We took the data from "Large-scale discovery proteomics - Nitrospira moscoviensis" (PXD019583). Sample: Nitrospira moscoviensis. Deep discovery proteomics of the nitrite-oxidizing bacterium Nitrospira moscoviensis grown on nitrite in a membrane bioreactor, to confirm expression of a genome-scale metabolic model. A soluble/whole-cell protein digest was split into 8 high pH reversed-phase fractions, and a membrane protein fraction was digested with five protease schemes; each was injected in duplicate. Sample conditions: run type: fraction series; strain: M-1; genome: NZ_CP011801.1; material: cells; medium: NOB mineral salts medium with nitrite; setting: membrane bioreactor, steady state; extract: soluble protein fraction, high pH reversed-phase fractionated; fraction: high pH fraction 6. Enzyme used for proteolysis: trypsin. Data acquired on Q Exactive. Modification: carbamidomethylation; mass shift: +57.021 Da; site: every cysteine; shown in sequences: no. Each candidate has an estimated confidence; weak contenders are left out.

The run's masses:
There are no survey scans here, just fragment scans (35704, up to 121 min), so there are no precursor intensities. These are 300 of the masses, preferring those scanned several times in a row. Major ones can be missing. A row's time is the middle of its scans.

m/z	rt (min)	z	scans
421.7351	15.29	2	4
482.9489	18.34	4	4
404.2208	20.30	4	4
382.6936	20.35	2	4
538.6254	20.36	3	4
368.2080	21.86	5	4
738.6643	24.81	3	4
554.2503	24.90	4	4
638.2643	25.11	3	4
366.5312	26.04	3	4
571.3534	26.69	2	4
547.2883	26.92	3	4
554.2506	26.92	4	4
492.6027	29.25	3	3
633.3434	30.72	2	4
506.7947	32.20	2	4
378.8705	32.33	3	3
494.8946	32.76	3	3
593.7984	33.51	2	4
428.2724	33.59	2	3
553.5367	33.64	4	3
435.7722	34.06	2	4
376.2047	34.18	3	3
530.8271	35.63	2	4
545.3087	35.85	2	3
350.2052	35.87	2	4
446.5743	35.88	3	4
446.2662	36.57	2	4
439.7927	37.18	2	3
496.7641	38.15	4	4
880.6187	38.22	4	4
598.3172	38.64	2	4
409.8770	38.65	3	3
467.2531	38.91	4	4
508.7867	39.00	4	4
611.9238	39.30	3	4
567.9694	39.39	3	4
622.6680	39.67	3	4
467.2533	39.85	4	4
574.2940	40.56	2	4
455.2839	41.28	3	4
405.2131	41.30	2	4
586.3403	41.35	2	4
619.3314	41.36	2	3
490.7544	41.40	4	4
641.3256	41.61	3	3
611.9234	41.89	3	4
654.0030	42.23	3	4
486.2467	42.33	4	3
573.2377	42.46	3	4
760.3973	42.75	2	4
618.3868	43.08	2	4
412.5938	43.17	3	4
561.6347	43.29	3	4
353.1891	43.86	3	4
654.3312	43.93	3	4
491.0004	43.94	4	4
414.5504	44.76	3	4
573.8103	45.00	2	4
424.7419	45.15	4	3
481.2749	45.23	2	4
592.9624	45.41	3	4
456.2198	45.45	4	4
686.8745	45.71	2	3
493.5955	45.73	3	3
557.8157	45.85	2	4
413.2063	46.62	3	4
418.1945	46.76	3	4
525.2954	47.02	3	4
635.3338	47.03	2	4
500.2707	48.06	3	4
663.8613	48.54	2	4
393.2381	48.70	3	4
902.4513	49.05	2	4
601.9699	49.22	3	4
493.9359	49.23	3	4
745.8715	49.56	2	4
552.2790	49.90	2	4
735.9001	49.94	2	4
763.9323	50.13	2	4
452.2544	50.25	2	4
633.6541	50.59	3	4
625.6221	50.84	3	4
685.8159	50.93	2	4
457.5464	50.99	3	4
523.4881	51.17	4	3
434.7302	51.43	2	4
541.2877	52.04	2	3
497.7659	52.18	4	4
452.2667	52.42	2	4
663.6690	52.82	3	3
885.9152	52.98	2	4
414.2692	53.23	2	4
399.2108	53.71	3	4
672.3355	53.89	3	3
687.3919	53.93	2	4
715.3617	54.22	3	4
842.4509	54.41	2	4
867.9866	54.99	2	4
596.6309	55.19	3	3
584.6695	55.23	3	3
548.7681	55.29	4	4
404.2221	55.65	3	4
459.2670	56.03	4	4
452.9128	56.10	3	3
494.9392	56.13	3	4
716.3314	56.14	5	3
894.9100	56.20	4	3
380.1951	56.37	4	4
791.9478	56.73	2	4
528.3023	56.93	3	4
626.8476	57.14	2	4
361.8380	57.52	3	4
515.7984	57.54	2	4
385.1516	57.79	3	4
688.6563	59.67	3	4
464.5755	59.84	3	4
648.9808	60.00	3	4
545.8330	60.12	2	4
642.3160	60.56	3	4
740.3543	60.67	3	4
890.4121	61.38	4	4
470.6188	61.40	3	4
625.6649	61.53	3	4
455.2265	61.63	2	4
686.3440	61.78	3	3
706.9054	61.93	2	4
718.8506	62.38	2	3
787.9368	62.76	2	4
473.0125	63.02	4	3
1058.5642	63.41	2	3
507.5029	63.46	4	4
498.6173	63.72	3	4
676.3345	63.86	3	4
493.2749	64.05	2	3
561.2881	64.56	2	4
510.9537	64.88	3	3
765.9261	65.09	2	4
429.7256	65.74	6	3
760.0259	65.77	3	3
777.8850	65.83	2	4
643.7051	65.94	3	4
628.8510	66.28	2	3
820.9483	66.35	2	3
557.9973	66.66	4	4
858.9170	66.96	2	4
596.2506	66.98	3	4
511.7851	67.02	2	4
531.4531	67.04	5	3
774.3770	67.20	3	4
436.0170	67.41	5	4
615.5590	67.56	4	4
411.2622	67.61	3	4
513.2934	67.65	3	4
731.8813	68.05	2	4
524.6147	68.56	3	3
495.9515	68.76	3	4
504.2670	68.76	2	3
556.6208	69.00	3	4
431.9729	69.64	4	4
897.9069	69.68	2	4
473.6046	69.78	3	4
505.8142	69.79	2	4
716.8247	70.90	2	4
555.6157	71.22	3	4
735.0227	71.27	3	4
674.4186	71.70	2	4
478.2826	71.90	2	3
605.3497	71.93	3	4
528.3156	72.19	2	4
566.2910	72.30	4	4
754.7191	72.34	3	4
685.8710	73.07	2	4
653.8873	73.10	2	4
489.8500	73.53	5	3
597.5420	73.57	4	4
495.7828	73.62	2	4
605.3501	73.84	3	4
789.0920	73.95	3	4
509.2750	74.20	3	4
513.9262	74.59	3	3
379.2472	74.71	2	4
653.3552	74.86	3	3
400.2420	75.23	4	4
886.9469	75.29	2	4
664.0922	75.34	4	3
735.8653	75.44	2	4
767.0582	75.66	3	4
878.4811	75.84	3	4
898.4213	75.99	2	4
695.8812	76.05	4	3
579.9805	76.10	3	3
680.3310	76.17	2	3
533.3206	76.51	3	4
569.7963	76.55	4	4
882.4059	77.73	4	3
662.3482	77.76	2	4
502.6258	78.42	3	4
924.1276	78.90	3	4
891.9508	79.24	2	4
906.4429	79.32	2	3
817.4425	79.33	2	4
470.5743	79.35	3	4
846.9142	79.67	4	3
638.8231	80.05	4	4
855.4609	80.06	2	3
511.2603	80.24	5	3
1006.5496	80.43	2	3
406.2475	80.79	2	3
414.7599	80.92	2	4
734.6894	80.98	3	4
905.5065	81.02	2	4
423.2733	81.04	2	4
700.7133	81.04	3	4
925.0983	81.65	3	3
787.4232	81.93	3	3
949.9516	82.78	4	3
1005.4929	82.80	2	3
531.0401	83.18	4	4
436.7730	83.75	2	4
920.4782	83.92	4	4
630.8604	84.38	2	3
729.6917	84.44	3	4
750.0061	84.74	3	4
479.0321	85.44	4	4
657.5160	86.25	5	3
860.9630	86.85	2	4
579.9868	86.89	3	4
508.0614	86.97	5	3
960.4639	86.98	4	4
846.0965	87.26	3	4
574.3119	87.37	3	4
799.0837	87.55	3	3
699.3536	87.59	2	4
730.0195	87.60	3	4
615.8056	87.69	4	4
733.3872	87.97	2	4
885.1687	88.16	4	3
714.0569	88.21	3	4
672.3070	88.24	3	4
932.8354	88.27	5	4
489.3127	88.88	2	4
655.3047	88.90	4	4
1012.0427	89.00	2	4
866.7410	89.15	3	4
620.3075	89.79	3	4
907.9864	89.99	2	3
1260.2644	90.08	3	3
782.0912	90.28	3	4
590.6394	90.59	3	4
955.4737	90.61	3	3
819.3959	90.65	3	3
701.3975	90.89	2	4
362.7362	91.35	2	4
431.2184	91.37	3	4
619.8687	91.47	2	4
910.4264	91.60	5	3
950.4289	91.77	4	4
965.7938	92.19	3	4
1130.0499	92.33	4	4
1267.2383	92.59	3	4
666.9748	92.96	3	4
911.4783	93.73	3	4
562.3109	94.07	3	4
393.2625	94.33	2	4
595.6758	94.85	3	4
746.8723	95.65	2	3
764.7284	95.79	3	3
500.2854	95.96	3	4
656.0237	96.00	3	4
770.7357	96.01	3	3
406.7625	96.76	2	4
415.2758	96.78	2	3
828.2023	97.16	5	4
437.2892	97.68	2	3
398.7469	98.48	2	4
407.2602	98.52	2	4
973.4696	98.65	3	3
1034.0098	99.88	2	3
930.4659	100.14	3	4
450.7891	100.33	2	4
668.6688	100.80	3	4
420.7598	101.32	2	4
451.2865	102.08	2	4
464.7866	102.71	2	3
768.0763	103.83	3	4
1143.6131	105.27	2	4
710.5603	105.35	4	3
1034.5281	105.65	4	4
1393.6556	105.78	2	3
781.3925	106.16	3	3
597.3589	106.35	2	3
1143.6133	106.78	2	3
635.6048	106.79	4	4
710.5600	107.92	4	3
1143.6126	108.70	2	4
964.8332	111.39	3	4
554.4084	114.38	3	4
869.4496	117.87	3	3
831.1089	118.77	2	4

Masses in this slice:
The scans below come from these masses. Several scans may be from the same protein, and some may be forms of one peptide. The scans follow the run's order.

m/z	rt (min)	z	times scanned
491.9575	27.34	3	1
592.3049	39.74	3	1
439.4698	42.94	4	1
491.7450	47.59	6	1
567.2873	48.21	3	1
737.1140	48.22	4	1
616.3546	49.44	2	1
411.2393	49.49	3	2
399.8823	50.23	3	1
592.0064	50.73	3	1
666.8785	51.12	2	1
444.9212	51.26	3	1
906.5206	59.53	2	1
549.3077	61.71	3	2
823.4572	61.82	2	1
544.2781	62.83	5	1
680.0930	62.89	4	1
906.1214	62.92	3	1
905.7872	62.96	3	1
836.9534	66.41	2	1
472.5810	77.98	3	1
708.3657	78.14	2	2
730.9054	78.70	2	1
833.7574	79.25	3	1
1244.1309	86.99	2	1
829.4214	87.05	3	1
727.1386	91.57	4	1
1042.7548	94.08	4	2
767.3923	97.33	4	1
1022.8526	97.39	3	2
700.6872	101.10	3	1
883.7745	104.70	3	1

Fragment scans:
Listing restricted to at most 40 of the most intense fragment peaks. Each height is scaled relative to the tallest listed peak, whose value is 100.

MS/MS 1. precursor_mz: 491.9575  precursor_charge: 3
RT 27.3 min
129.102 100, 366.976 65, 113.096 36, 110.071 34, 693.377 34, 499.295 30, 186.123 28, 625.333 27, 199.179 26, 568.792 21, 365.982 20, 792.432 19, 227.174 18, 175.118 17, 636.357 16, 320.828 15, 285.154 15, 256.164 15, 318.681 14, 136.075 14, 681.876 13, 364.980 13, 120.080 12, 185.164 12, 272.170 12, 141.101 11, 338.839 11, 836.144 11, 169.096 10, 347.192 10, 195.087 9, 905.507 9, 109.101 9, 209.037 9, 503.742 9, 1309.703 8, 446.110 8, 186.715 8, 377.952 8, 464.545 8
Labelled peaks:
imm. H 110.07
y7 693.38
y5 499.30
b2 186.12
y1 175.12
y6 636.36
internal-QGV 285.15
internal-GVV 256.16
y6^2 318.68
y2 272.17
b2-17 169.10
y7^2 347.19
Top hit: GKQGVVLVGHGGIPR
Posterior probability: 99%
Protein: Sirohydrochlorin cobaltochelatase (NITMOv2_0146, A0A0K2G6I7)

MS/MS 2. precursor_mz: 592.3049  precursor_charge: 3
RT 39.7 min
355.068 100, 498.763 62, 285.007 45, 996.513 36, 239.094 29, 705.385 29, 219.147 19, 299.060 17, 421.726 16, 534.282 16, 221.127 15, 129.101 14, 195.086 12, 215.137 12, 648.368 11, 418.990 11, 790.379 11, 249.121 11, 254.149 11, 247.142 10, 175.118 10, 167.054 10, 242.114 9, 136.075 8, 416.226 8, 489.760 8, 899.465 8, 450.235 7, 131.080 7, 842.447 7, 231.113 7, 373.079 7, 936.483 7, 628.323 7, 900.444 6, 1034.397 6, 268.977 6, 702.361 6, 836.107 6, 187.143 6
Labelled peaks:
y10^2 498.76
y10 996.51
y7 705.39
y8^2 421.73
y11^2 534.28
y6 648.37
b3-18 254.15
y1 175.12
y10-18^2 489.76
y9 899.47
y9^2 450.24
a2 131.08
y8 842.45
y13^2 628.32
Top hit: GTLTFTSAPGHGTTVTAR
Posterior probability: 90%
Protein: Oxygen sensor histidine kinase NreB (NITMOv2_2706, A0A0K2GES5)

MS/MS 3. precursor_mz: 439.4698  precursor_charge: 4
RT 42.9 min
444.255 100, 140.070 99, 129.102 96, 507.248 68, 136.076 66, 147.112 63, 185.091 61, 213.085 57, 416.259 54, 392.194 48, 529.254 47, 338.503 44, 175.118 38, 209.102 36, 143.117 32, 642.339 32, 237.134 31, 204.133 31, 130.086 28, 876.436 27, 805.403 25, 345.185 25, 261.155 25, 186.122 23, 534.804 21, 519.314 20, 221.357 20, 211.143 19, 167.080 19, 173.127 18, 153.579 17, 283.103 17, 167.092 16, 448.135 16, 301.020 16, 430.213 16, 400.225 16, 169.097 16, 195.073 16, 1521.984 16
Labelled peaks:
y1-18 129.10
y9^2 507.25
imm. Y 136.08
y1 147.11
b2-18 213.09
y4 392.19
y5 529.25
y9^3 338.50
internal-HA 209.10
y6 642.34
internal-VH 237.13
y2 204.13
y1-17 130.09
y8 876.44
y7 805.40
y3 261.16
y2-18 186.12
y8-17^2 430.21
Top hit: ETNQGLVHAYIHMGGK
Posterior probability: 99%
Protein: Elongation factor Ts (tsf, A0A0K2GC36)

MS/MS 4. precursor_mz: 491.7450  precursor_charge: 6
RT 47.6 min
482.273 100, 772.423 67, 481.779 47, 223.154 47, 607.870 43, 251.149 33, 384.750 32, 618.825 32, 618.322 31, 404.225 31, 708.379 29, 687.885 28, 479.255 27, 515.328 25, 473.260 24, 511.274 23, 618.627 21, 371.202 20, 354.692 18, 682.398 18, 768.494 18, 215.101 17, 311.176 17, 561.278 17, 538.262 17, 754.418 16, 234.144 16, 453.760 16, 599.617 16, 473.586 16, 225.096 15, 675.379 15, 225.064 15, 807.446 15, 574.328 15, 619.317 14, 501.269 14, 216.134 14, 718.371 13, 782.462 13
Labelled peaks:
a2 223.15
b2 251.15
b11^2+i 618.83
b11^2 618.32
y7^2 404.23
b13^3 479.26
y9^2 511.27
b17^3 618.63
y3 371.20
internal-DV 215.10
y5^2 311.18
b15^3 561.28
b5 538.26
y2 234.14
y8^2 453.76
b16^3 599.62
internal-SH 225.10
y7 807.45
b9^2 501.27
y2-18 216.13
b13^2 718.37
Top hit: HIESAIGHRPHVTMDDGADVVSHLHSK
Posterior probability: 99%
Protein: Adenosylhomocysteinase (ahcY, A0A0K2G8F8)

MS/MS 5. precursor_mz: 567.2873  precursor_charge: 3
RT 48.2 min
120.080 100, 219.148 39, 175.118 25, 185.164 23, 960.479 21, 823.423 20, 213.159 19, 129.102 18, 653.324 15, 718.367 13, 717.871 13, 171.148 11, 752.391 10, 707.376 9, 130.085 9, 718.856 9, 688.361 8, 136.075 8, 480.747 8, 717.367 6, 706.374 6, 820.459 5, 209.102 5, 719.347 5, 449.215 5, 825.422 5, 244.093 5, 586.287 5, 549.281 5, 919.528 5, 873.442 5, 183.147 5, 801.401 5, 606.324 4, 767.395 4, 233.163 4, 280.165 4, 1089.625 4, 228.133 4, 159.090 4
Labelled peaks:
imm. F 120.08
a2 219.15
y1 175.12
y8 960.48
y7 823.42
y5 653.32
y6 752.39
imm. Y 136.08
y8^2 480.75
internal-HA 209.10
internal-QD 244.09
b5-17 586.29
y9^2 549.28
internal-VQ 228.13
Top hit: FVQDLHHAVSLYDR
Posterior probability: 90%
Protein: Uncharacterized protein (NITMOv2_1644, A0A088NA15)

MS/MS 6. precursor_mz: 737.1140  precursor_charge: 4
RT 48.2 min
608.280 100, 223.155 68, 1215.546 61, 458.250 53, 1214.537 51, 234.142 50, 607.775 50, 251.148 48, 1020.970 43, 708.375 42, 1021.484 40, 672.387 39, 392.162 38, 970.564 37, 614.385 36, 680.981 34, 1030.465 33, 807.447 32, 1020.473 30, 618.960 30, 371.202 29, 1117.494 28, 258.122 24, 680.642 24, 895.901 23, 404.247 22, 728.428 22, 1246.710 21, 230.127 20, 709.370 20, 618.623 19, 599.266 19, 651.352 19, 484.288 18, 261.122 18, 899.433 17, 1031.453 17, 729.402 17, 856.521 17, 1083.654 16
The same neutral mass as scan 4, at another charge. The peaks in common include scan 4's b2, b17^3, y2, y3 and y7.
Labelled peaks:
a2 223.16
y2 234.14
b2 251.15
b19^2+i 1020.97
b7 708.38
b19^3+i 680.98
y7 807.45
b19^2 1020.47
b17^3+i 618.96
y3 371.20
b19^3 680.64
b13-18^2 709.37
b17^3 618.62
b6 651.35
y4 484.29
Top hit: HIESAIGHRPHVTMDDGADVVSHLHSK
Posterior probability: 90%
Protein: Adenosylhomocysteinase (ahcY, A0A0K2G8F8)
Probable second peptide in the scan: MPYINKNPIGLSK/2 at m/z 737.91, with b3 392.16, y4 404.25, y6 614.39, y7 728.43, y8 856.52, y9 970.56, y10 1083.65, y11 1246.71

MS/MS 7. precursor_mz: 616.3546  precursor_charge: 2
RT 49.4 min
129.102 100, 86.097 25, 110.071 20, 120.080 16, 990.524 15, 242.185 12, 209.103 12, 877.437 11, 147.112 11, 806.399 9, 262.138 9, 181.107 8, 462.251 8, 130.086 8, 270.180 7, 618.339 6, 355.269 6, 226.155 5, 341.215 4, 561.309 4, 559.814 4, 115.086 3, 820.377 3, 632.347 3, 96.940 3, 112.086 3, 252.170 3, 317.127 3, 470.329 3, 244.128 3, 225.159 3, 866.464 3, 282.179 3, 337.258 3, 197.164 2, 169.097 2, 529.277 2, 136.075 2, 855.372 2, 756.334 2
Labelled peaks:
y1-18 129.10
imm. L/I 86.10
y10 990.52
b2 242.19
y9 877.44
y1 147.11
y8 806.40
y2 262.14
y4 462.25
y1-17 130.09
y6 618.34
b3 355.27
y11^2 559.81
internal-AGMG 317.13
y2-18 244.13
b2-17 225.16
b3-18 337.26
Top hit: LKLAGMGVSIDK
Posterior probability: 99%
Protein: Adenosylhomocysteinase (ahcY, A0A0K2G8F8)

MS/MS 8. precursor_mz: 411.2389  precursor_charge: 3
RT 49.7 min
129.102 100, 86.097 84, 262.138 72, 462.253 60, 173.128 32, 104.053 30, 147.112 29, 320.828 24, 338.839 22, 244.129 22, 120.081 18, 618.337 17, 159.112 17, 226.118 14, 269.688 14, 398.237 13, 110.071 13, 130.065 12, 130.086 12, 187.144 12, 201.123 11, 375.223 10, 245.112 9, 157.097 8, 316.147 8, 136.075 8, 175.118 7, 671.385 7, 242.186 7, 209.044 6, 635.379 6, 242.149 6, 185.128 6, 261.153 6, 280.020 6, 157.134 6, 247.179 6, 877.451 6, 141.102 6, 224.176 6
Same neutral mass as scan 7, at another charge and at about the same time. Shared peaks include scan 7's b2, y1, y2, y4, y6 and y9.
Labelled peaks:
y1-18 129.10
imm. L/I 86.10
y2 262.14
y4 462.25
internal-SI-28 173.13
imm. M 104.05
y1 147.11
y2-18 244.13
y6 618.34
y1-17 130.09
internal-SI 201.12
y3 375.22
y2-17 245.11
internal-GV 157.10
internal-SID 316.15
b7 671.39
b2 242.19
internal-LAG 242.15
internal-LA 185.13
internal-LA-28 157.13
y9 877.45
b2-18 224.18
Top hit: LKLAGMGVSIDK
Posterior probability: 99%
Protein: Adenosylhomocysteinase (ahcY, A0A0K2G8F8)

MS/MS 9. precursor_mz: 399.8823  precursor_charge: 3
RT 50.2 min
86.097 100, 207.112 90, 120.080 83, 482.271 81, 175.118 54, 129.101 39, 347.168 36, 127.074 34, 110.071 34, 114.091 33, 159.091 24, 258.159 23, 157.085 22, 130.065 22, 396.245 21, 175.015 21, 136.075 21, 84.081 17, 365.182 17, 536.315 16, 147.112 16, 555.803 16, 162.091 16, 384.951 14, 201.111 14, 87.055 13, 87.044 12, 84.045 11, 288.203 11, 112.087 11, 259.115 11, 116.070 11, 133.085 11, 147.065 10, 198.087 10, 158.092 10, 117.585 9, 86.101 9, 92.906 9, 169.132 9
Labelled peaks:
imm. L/I 86.10
a2 207.11
imm. F 120.08
y8^2 482.27
y1 175.12
y6^2 396.25
y4 536.32
y9^2 555.80
y2 288.20
imm. R-17 112.09
y1-17 158.09
Top hit: SFGDRVTFLR
Posterior probability: 99%
Protein: corrinoid adenosyltransferase (cobO, A0A0K2GCC1)

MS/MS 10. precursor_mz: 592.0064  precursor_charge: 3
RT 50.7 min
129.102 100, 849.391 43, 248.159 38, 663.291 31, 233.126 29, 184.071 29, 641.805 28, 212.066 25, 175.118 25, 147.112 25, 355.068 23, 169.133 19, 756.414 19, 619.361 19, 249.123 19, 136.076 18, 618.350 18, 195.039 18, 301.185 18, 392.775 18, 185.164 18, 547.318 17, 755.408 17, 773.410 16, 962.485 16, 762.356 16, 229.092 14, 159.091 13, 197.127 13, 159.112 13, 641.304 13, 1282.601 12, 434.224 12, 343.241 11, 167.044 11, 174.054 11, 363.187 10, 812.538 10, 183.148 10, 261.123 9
Labelled peaks:
y1-18 129.10
y8 849.39
y2 248.16
y6 663.29
y1 147.11
b14-17^2 755.41
y9 962.49
y7 762.36
y4 434.22
y3 363.19
b7 812.54
Top hit: KVLKFPVISVNDADTK
Posterior probability: 99%
Protein: Adenosylhomocysteinase (ahcY, A0A0K2G8F8)

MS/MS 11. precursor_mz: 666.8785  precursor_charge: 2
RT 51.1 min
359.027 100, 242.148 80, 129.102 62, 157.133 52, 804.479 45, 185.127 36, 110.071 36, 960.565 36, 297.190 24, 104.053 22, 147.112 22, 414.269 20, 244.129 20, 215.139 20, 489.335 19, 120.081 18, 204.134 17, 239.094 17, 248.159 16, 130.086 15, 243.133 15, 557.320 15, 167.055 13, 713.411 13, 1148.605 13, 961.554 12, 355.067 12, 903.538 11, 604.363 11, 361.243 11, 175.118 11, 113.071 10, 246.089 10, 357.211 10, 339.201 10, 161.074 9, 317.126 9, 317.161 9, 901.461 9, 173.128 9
Labelled peaks:
b3 242.15
y1-18 129.10
a2 157.13
y7 804.48
b2 185.13
y9 960.57
imm. M 104.05
y1 147.11
internal-DK 244.13
internal-LT 215.14
y4 489.34
y2 248.16
y1-17 130.09
y8 903.54
y5 604.36
y3 361.24
internal-GMG 246.09
internal-IDK 357.21
internal-AGMG 317.13
Top hit: LAGMGVSIDKLTK
Posterior probability: 99%
Protein: Adenosylhomocysteinase (ahcY, A0A0K2G8F8)

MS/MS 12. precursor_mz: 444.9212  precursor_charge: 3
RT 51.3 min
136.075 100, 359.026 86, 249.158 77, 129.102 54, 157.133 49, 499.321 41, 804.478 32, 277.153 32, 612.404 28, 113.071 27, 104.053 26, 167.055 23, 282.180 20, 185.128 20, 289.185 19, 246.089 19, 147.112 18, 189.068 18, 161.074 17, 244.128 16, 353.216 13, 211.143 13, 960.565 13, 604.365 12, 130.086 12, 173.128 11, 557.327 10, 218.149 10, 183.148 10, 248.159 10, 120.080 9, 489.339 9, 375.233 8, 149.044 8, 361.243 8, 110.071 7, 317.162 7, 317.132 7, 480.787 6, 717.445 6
The same neutral mass as scan 11, at another charge and at about the same time. The peaks in common include that scan's b2, y1, y2, y3, y4, y5, y7 and y9.
Labelled peaks:
y1-18 129.10
a2 157.13
y7 804.48
imm. M 104.05
b2 185.13
internal-GMG 246.09
y1 147.11
internal-GVS 244.13
y9 960.57
y5 604.37
y1-17 130.09
y2 248.16
y4 489.34
y3 361.24
y9^2 480.79
y6 717.45
Top hit: LAGMGVSIDKLTK
Posterior probability: 99%
Protein: Adenosylhomocysteinase (ahcY, A0A0K2G8F8)

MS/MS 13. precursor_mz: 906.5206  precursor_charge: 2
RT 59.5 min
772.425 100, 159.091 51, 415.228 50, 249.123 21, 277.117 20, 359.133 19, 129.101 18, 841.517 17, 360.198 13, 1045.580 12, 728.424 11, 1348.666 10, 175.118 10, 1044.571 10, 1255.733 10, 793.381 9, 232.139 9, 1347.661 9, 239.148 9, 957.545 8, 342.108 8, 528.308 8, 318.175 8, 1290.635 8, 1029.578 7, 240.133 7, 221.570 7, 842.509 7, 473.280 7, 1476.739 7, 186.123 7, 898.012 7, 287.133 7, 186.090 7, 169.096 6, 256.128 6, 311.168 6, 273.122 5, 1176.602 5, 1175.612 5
Labelled peaks: none made
Top hit: unidentified

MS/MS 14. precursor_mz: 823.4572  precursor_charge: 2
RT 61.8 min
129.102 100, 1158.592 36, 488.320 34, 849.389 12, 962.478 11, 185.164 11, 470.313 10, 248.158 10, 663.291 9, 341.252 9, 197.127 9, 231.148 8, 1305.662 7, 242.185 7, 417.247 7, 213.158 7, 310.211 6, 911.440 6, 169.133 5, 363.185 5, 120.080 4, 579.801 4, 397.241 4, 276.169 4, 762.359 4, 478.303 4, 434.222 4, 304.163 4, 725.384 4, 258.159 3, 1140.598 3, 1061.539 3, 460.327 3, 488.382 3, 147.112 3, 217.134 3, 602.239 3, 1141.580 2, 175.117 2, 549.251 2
Compared with scan 10, the neutral mass is about 128.10 Da lighter. Shared peaks include that scan's y1, y2, y3, y4, y6, y7, y8 and y9.
Labelled peaks:
y1-18 129.10
y11 1158.59
b4 488.32
y8 849.39
y9 962.48
a2 185.16
b4-18 470.31
y2 248.16
y6 663.29
b3 341.25
internal-PV 197.13
y12 1305.66
internal-LK 242.19
b2 213.16
internal-PVI 310.21
internal-PV-28 169.13
y3 363.19
imm. F 120.08
y11^2 579.80
internal-PVIS 397.24
internal-KF 276.17
y7 762.36
y4 434.22
y10 1061.54
a4 460.33
y1 147.11
y5 549.25
Top hit: VLKFPVISVNDADTK
Posterior probability: 99%
Protein: Adenosylhomocysteinase (ahcY, A0A0K2G8F8)

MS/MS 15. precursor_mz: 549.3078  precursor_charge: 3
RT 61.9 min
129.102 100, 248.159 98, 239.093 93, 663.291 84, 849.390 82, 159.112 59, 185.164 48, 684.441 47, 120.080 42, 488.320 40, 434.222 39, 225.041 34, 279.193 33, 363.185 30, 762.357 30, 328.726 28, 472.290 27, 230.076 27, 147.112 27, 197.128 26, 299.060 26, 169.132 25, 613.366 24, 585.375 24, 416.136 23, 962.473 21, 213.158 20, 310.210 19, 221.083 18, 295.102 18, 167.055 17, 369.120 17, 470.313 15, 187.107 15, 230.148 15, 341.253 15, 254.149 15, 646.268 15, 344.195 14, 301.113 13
The same neutral mass as scan 14, at another charge and at about the same time. Shared peaks include that scan's y1, y2, y3, y4, y6, y7, y8 and y9.
Labelled peaks:
y1-18 129.10
y2 248.16
y6 663.29
y8 849.39
internal-SV-28 159.11
a2 185.16
b6 684.44
imm. F 120.08
b4 488.32
y4 434.22
y3 363.19
y7 762.36
internal-KFPV 472.29
internal-ND 230.08
y1 147.11
internal-PV 197.13
internal-PV-28 169.13
b5 585.38
internal-NDAD 416.14
y9 962.47
b2 213.16
internal-PVI 310.21
b4-18 470.31
internal-SV 187.11
y2-18 230.15
b3 341.25
y6-17 646.27
internal-FPV 344.20
internal-NDA 301.11
Top hit: VLKFPVISVNDADTK
Posterior probability: 99%
Protein: Adenosylhomocysteinase (ahcY, A0A0K2G8F8)

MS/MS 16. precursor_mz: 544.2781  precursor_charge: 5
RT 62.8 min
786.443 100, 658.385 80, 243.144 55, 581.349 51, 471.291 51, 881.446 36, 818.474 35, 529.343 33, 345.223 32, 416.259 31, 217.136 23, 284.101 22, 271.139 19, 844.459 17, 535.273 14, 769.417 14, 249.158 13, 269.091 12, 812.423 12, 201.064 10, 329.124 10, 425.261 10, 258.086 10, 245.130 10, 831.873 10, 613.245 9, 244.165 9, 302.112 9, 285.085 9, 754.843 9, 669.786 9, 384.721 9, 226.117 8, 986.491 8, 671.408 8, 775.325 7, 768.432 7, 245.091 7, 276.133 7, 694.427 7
Labelled peaks:
y5 581.35
a2 249.16
y3 425.26
b16-18^2 831.87
b14^2 754.84
b12^2 669.79
y6 694.43
Top hit: IYQDAHGETHADVAATLNNLGVLHR at M+2
Posterior probability: 60%
Protein: Uncharacterized protein (NITMOv2_4807, A0A0K2GJP3), if the peptide is right

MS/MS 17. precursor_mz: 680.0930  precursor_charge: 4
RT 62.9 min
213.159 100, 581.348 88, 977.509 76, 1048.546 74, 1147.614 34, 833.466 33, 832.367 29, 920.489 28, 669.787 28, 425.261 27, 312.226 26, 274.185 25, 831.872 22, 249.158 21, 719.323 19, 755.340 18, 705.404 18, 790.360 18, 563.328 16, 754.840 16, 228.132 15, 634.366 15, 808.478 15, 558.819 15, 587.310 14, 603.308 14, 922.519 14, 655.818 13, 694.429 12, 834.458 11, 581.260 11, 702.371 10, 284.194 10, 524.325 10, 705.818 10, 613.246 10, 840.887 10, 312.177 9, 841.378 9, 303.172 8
Labelled peaks:
y5 581.35
b16-17^2 832.37
b12^2 669.79
y3 425.26
b16-18^2 831.87
a2 249.16
b13^2 719.32
b14^2+i 755.34
b15^2 790.36
b14^2 754.84
y7 808.48
y8 922.52
y6 694.43
y4 524.33
b16^2 840.89
y2 312.18
Top hit: IYQDAHGETHADVAATLNNLGVLHR at M+2
Posterior probability: 99%
Protein: Uncharacterized protein (NITMOv2_4807, A0A0K2GJP3)

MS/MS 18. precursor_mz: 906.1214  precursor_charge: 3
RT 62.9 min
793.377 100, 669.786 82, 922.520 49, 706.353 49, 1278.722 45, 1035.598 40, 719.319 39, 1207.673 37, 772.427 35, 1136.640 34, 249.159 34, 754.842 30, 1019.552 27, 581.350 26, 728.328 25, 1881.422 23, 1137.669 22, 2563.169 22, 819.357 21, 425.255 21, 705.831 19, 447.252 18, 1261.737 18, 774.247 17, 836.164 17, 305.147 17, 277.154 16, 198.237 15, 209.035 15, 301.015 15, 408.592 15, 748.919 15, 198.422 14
Labelled peaks:
b12^2 669.79
y8 922.52
y12 1278.72
y9 1035.60
b13^2 719.32
y11 1207.67
y10 1136.64
a2 249.16
b14^2 754.84
y5 581.35
b6 728.33
y3 425.26
b2 277.15
Top hit: IYQDAHGETHADVAATLNNLGVLHR at M+1
Posterior probability: 90%
Protein: Uncharacterized protein (NITMOv2_4807, A0A0K2GJP3)

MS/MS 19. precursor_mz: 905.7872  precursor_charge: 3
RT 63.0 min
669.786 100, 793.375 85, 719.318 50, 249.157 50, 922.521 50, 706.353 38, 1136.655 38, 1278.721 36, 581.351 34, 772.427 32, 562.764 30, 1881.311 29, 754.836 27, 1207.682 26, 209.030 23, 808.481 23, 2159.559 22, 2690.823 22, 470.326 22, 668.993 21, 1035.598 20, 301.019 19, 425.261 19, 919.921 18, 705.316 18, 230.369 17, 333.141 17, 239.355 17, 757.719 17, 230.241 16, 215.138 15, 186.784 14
Labelled peaks:
b12^2 669.79
b13^2 719.32
a2 249.16
y8 922.52
y10 1136.66
y12 1278.72
y5 581.35
b14^2 754.84
y11 1207.68
y7 808.48
y9 1035.60
y3 425.26
internal-TL 215.14
Top hit: IYQDAHGETHADVAATLNNLGVLHR
Posterior probability: 90%
Protein: Uncharacterized protein (NITMOv2_4807, A0A0K2GJP3)

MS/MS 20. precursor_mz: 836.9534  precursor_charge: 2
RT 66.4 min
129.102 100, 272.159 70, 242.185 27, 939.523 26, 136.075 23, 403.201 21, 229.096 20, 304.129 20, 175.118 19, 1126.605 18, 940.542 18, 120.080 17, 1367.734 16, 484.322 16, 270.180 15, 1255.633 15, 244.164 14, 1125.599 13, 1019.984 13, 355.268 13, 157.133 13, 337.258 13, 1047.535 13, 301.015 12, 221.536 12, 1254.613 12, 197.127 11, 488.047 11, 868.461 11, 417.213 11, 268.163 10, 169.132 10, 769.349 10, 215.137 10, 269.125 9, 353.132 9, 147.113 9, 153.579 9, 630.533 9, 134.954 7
Labelled peaks:
b2 242.19
y9-64 939.52
y1 175.12
y10-64+i 1126.61
y12-64 1367.73
b4 484.32
y10-64 1125.60
b3 355.27
b3-18 337.26
Top hit: LKIEWAEATM[Oxidation]PVLR
Posterior probability: 90%
Protein: Adenosylhomocysteinase (ahcY, A0A0K2G8F8)

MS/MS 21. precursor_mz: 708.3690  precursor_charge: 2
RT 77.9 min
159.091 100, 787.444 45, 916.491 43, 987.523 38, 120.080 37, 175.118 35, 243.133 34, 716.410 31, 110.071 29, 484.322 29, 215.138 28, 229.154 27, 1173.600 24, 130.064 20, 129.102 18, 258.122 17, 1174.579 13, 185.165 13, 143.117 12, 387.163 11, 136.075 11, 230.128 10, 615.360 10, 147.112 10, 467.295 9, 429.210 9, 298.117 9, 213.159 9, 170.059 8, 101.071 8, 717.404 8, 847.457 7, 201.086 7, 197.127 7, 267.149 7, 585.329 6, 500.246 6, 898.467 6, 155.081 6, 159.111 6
Labelled peaks:
imm. W 159.09
y7 787.44
y8 916.49
y9 987.52
y1 175.12
b2 243.13
y6 716.41
y4 484.32
a2 215.14
y10 1173.60
internal-WA 258.12
internal-VL-28 185.17
internal-EWA 387.16
internal-WA-28 230.13
y5 615.36
y4-17 467.30
b3 429.21
internal-VL 213.16
internal-AE 201.09
internal-PV 197.13
b4 500.25
y8-18 898.47
Top hit: IEWAEATMPVLR
Posterior probability: 99%
Protein: Adenosylhomocysteinase (ahcY, A0A0K2G8F8)

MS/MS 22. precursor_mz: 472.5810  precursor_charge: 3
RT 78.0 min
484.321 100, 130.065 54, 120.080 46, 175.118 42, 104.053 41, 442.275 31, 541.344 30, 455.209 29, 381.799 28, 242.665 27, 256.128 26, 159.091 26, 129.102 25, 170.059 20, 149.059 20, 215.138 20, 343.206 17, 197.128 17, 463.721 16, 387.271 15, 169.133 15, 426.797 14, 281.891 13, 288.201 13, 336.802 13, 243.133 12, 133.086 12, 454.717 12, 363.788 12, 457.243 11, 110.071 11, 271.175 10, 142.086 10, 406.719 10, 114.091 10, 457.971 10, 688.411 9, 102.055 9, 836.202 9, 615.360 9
Same neutral mass as scan 21, in a different charge state and at about the same time. Recurring here: that scan's b2, y1, y4 and y5.
Labelled peaks:
y4 484.32
y1 175.12
imm. M 104.05
y4^2 242.67
imm. W 159.09
a2 215.14
y3 387.27
y2 288.20
b2 243.13
y2-17 271.18
imm. E 102.06
y5 615.36
Top hit: IEWAEATMPVLR
Posterior probability: 99%
Protein: Adenosylhomocysteinase (ahcY, A0A0K2G8F8)

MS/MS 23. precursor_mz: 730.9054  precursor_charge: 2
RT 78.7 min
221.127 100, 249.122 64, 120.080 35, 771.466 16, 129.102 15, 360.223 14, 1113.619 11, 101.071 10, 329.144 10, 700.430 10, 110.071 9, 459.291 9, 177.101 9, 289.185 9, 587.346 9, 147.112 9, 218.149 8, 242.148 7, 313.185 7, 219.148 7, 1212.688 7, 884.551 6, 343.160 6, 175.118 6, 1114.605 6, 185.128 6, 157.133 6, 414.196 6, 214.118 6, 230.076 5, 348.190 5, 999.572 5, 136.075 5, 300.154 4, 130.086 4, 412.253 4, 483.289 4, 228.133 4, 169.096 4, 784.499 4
Labelled peaks:
a2 221.13
b2 249.12
imm. F 120.08
y8 771.47
y1-18 129.10
y4 360.22
y11 1113.62
imm. Q 101.07
internal-VND 329.14
y7 700.43
y5 459.29
y3 289.19
y6 587.35
y1 147.11
y2 218.15
internal-LQ 242.15
internal-ALQ 313.19
y12 1212.69
y9 884.55
internal-NDL 343.16
internal-LA 185.13
internal-LA-28 157.13
internal-NDLA 414.20
internal-VN 214.12
internal-ND 230.08
b3 348.19
y10 999.57
internal-DLA 300.15
y1-17 130.09
internal-ALQV 412.25
internal-QV 228.13
Top hit: TFVNDLALQVAAAK
Posterior probability: 99%
Protein: Elongation factor Ts (tsf, A0A0K2GC36)

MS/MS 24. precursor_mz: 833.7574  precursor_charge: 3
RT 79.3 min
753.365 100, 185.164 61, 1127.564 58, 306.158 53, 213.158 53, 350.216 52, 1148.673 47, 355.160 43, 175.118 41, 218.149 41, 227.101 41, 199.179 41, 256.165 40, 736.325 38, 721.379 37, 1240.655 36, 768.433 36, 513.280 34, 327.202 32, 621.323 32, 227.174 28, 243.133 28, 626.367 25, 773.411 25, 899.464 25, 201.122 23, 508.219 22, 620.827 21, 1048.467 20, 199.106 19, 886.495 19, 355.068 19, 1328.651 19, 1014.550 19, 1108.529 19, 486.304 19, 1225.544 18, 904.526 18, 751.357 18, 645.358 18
Labelled peaks:
a2 185.16
b10 1127.56
b2 213.16
b3 350.22
internal-PEQ 355.16
y2 218.15
y11 1240.66
b4 513.28
y11^2+i 621.32
b5 626.37
y7 773.41
b8 899.46
y2-17 201.12
y11^2 620.83
y8 886.50
y9 1014.55
y6 645.36
Top hit: VLHYIADSLDMPEQLQEQAVAK at M+1
Posterior probability: 99%
Protein: Nucleotidyltransferase (NITMOv2_3042, A0A0K2GFS5)

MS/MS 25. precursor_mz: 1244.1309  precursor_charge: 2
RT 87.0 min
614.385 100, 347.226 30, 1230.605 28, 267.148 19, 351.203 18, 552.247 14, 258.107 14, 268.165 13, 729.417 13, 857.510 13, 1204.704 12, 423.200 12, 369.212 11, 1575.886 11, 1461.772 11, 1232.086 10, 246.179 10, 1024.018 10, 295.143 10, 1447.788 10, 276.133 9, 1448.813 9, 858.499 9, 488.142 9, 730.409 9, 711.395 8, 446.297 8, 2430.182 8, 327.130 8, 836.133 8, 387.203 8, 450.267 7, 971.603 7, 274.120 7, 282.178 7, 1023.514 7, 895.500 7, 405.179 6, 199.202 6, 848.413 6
Labelled peaks:
y6 614.39
y3 347.23
a2 267.15
b4 552.25
internal-QE 258.11
internal-PAV 268.17
y7 729.42
y8 857.51
y11 1204.70
b3 423.20
internal-PAVT 369.21
y13 1461.77
y2 246.18
y18-17^2 1024.02
b2 295.14
internal-FQ 276.13
y7-18 711.40
y4 446.30
internal-CLL 387.20
internal-CL 274.12
y18-18^2 1023.51
internal-FQE 405.18
Top hit: FFQESCLLEQSFIKDPAVTVK at M+1
Posterior probability: 99%
Protein: Elongation factor Ts (tsf, A0A0K2GC36)

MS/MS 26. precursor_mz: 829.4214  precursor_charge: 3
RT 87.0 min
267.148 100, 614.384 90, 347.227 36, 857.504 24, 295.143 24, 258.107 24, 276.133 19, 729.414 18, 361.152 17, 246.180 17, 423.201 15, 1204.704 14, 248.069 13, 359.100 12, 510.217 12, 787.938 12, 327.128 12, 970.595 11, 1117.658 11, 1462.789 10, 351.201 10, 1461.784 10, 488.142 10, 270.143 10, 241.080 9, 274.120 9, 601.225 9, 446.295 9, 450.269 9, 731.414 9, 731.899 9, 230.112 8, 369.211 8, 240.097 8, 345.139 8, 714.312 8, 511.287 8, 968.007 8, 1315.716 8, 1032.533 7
Labelled peaks:
a2 267.15
y6 614.38
y3 347.23
y8 857.50
b2 295.14
internal-QE 258.11
internal-FQ 276.13
y7 729.41
internal-SCL 361.15
y2 246.18
b3 423.20
internal-SC 248.07
y14^2 787.94
internal-QES-18 327.13
y9 970.60
y10 1117.66
y13+i 1462.79
y13 1461.78
internal-CL 274.12
y4 446.30
internal-QE-28 230.11
internal-PAVT 369.21
internal-QE-18 240.10
internal-QES 345.14
y17^2 968.01
y12-17 1315.72
y18^2 1032.53
Top hit: FFQESCLLEQSFIKDPAVTVK
Posterior probability: 99%
Protein: Elongation factor Ts (tsf, A0A0K2GC36)

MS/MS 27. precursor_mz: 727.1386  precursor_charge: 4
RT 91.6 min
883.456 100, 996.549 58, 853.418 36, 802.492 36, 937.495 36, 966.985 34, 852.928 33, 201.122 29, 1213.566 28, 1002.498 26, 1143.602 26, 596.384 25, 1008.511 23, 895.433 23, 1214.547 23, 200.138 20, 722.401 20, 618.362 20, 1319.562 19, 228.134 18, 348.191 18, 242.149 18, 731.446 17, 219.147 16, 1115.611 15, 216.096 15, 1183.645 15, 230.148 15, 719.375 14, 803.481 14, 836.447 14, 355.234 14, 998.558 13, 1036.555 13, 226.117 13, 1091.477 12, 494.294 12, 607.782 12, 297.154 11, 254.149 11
Labelled peaks:
y15-17^2 853.42
y7 802.49
b17^2 966.99
b15^2 852.93
b18^2 1002.50
b6-18 596.38
precursor-18^4 722.40
y5 618.36
internal-AVA 242.15
y6 731.45
internal-LLQ 355.23
b3-18 254.15
Top hit: LGTLTKPVTDRDEYDIDAVALLQVMK at M+1
Posterior probability: 60%
Protein: Nucleotidyltransferase (NITMOv2_3042, A0A0K2GFS5), if the peptide is right

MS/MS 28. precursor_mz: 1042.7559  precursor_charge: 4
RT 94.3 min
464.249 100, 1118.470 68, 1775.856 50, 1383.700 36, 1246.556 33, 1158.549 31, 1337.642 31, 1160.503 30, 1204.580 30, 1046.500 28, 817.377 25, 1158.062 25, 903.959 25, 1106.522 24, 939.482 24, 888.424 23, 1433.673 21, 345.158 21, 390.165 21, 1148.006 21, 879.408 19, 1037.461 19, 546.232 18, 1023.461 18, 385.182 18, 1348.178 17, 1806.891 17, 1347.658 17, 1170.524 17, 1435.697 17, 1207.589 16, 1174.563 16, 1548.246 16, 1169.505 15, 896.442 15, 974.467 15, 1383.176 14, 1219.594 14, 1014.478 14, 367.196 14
Labelled peaks:
y9 1118.47
y15 1775.86
y10 1246.56
b20^2 1046.50
y6 817.38
y19^2 1106.52
y15^2 888.42
b3 345.16
y15-18^2 879.41
b5 546.23
y24^2 1347.66
b11-17 1170.52
y33^3 1207.59
b11-18 1169.51
y25^2 1383.18
Top hit: LCASNPLSTQDDVAAALVQHEGIPTFAIKGEDNTTYYR at M+2
Posterior probability: 90%
Protein: Adenosylhomocysteinase (ahcY, A0A0K2G8F8)

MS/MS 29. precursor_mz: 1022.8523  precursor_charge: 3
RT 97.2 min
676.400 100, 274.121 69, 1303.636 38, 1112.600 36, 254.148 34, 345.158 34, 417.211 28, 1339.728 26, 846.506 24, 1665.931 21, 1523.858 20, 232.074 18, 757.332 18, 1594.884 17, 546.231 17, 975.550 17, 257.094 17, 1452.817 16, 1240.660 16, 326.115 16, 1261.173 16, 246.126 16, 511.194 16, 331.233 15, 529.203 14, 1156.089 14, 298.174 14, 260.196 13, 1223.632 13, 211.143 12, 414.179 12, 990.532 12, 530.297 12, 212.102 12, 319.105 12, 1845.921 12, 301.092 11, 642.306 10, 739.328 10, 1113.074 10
Labelled peaks:
y6 676.40
b2 274.12
y10 1112.60
b3 345.16
internal-PTFA 417.21
y12 1339.73
y8 846.51
y16 1665.93
y14 1523.86
internal-CA 232.07
y15 1594.88
b5 546.23
y9 975.55
y13 1452.82
y11 1240.66
y24^2 1261.17
a2 246.13
y3 331.23
b5-17 529.20
y22^2 1156.09
internal-PLS 298.17
y2 260.20
y11-17 1223.63
internal-PL 211.14
b4-18 414.18
internal-PTFAI 530.30
internal-NP 212.10
internal-CAS 319.11
internal-PLSTQD 642.31
Top hit: LCASNPLSTQDDVAAALVQHEGIPTFAIK
Posterior probability: 99%
Protein: Adenosylhomocysteinase (ahcY, A0A0K2G8F8)

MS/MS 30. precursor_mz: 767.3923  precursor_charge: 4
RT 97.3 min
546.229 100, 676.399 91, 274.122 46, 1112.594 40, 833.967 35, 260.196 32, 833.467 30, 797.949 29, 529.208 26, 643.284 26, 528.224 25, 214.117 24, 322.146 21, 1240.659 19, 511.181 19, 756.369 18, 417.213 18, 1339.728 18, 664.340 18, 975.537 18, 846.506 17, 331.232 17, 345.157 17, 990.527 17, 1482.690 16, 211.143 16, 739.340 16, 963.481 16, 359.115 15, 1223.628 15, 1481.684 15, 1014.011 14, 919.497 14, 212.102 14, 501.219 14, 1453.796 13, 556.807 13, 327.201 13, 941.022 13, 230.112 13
The same neutral mass as scan 29, at another charge and at about the same time. Shared peaks include that scan's y2, y3, y6, y8, y9, y10, y11 and y12.
Labelled peaks:
b5 546.23
y6 676.40
b2 274.12
y10 1112.59
y16^2+i 833.97
y2 260.20
y16^2 833.47
y15^2 797.95
b5-17 529.21
b6 643.28
b5-18 528.22
internal-AAA 214.12
y11 1240.66
b7 756.37
internal-PTFA 417.21
y12 1339.73
y9 975.54
y8 846.51
y3 331.23
b3 345.16
internal-PL 211.14
b7-17 739.34
internal-QDD 359.12
y11-17 1223.63
internal-NP 212.10
y10^2 556.81
internal-AAAL 327.20
internal-TQ 230.11
Top hit: LCASNPLSTQDDVAAALVQHEGIPTFAIK
Posterior probability: 99%
Protein: Adenosylhomocysteinase (ahcY, A0A0K2G8F8)

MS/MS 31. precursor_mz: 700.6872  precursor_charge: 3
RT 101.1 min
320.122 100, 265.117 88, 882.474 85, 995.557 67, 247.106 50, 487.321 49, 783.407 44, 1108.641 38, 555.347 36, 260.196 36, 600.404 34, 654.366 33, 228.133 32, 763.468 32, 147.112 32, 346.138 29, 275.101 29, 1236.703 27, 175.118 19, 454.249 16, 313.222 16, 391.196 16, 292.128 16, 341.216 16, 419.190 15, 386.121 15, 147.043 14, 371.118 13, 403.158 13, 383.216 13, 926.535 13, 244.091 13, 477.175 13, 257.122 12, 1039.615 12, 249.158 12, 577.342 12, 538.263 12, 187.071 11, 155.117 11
Labelled peaks:
b3 320.12
y8 882.47
y9 995.56
y7 783.41
y10 1108.64
y6 654.37
y12 1236.70
y1 175.12
y4 454.25
a4 391.20
a3 292.13
b4 419.19
y3 383.22
internal-GEG 244.09
internal-GAGA 257.12
internal-GE 187.07
Top hit: DGFVMGEGAGALIVESLAHAR
Posterior probability: 99%
Protein: 3-oxoacyl-[acyl-carrier-protein] synthase 2 (fabF, A0A0K2GCE9)

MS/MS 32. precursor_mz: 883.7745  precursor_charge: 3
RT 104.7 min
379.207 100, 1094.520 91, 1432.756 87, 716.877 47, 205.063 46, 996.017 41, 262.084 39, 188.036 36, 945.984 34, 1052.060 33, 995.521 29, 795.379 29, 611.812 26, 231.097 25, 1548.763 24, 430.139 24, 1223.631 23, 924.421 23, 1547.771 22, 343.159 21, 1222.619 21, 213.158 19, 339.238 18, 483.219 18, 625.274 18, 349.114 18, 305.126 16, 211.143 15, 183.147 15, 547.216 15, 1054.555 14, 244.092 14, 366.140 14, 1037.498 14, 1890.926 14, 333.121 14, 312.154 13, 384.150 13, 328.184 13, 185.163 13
Labelled peaks:
y3 379.21
y10 1094.52
y13 1432.76
y13^2 716.88
b2 205.06
y18^2+i 996.02
b3 262.08
y17^2 945.98
y19^2 1052.06
y18^2 995.52
y7 795.38
y11^2 611.81
internal-TE 231.10
y14+i 1548.76
b5-18 430.14
y11+i 1223.63
y8 924.42
y14 1547.77
internal-GADV 343.16
y11 1222.62
internal-VI 213.16
internal-PLK 339.24
b6-64 483.22
y5 625.27
a4 305.13
internal-PL 211.14
internal-PL-28 183.15
b6 547.22
internal-GAD 244.09
y9 1037.50
b4 333.12
b5-64 384.15
internal-DVI 328.18
internal-VI-28 185.16
Top hit: GM[Oxidation]GADVIVTEIDPLKGLEAVMDGFR
Posterior probability: 99%
Protein: Adenosylhomocysteinase (ahcY, A0A0K2G8F8)

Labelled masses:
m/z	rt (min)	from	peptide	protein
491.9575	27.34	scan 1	GKQGVVLVGHGGIPR	Sirohydrochlorin cobaltochelatase (A0A0K2G6I7)
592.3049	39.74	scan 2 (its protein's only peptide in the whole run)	GTLTFTSAPGHGTTVTAR	Oxygen sensor histidine kinase NreB (A0A0K2GES5) (rests on one peptide)
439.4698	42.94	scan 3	ETNQGLVHAYIHMGGK	tsf
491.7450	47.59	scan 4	HIESAIGHRPHVTMDDGADVVSHLHSK	ahcY
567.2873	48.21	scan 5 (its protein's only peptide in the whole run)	FVQDLHHAVSLYDR	Uncharacterized protein (A0A088NA15) (rests on one peptide)
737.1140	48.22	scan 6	HIESAIGHRPHVTMDDGADVVSHLHSK	ahcY
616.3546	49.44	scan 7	LKLAGMGVSIDK	ahcY
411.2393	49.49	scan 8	LKLAGMGVSIDK	ahcY
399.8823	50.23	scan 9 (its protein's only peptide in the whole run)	SFGDRVTFLR	cobO (rests on one peptide)
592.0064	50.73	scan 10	KVLKFPVISVNDADTK	ahcY
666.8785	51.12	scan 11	LAGMGVSIDKLTK	ahcY
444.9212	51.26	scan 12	LAGMGVSIDKLTK	ahcY
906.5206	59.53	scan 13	unknown	-
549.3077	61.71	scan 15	VLKFPVISVNDADTK	ahcY
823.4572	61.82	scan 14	VLKFPVISVNDADTK	ahcY
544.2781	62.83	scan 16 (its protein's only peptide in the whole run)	IYQDAHGETHADVAATLNNLGVLHR at M+2 (uncertain)	Uncharacterized protein (A0A0K2GJP3), if the peptide is right (rests on one peptide)
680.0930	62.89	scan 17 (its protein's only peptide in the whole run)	IYQDAHGETHADVAATLNNLGVLHR at M+2	Uncharacterized protein (A0A0K2GJP3) (rests on one peptide)
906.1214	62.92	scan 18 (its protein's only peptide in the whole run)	IYQDAHGETHADVAATLNNLGVLHR at M+1	Uncharacterized protein (A0A0K2GJP3) (rests on one peptide)
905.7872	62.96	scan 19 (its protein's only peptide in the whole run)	IYQDAHGETHADVAATLNNLGVLHR	Uncharacterized protein (A0A0K2GJP3) (rests on one peptide)
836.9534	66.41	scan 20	LKIEWAEATM[Oxidation]PVLR	ahcY
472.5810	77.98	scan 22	IEWAEATMPVLR	ahcY
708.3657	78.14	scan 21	IEWAEATMPVLR	ahcY
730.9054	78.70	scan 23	TFVNDLALQVAAAK	tsf
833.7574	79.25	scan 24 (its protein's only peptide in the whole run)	VLHYIADSLDMPEQLQEQAVAK at M+1	Nucleotidyltransferase (A0A0K2GFS5) (rests on one peptide)
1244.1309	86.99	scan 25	FFQESCLLEQSFIKDPAVTVK at M+1	tsf
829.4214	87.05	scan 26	FFQESCLLEQSFIKDPAVTVK	tsf
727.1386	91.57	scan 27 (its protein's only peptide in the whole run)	LGTLTKPVTDRDEYDIDAVALLQVMK at M+1 (uncertain)	Nucleotidyltransferase (A0A0K2GFS5), if the peptide is right (rests on one peptide)
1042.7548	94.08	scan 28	LCASNPLSTQDDVAAALVQHEGIPTFAIKGEDNTTYYR at M+2	ahcY
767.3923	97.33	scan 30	LCASNPLSTQDDVAAALVQHEGIPTFAIK	ahcY
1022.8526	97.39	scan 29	LCASNPLSTQDDVAAALVQHEGIPTFAIK	ahcY
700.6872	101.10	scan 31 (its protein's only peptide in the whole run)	DGFVMGEGAGALIVESLAHAR	fabF (rests on one peptide)
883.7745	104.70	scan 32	GM[Oxidation]GADVIVTEIDPLKGLEAVMDGFR	ahcY

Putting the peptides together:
- Scans 3, 23, 25 and 26: 3 peptides of Elongation factor Ts (tsf, A0A0K2GC36). These scans cover residues 55-70, 92-105 and 151-171 of its 198 residues.
- Scans 4, 6, 7, 8, 10, 11, 12, 14, 15, 20, 21, 22, 28, 29, 30 and 32: 10 peptides of Adenosylhomocysteinase (ahcY, A0A0K2G8F8). These scans cover residues 16-29, 72-136, 165-180, 228-252 and 391-405 of its 418 residues.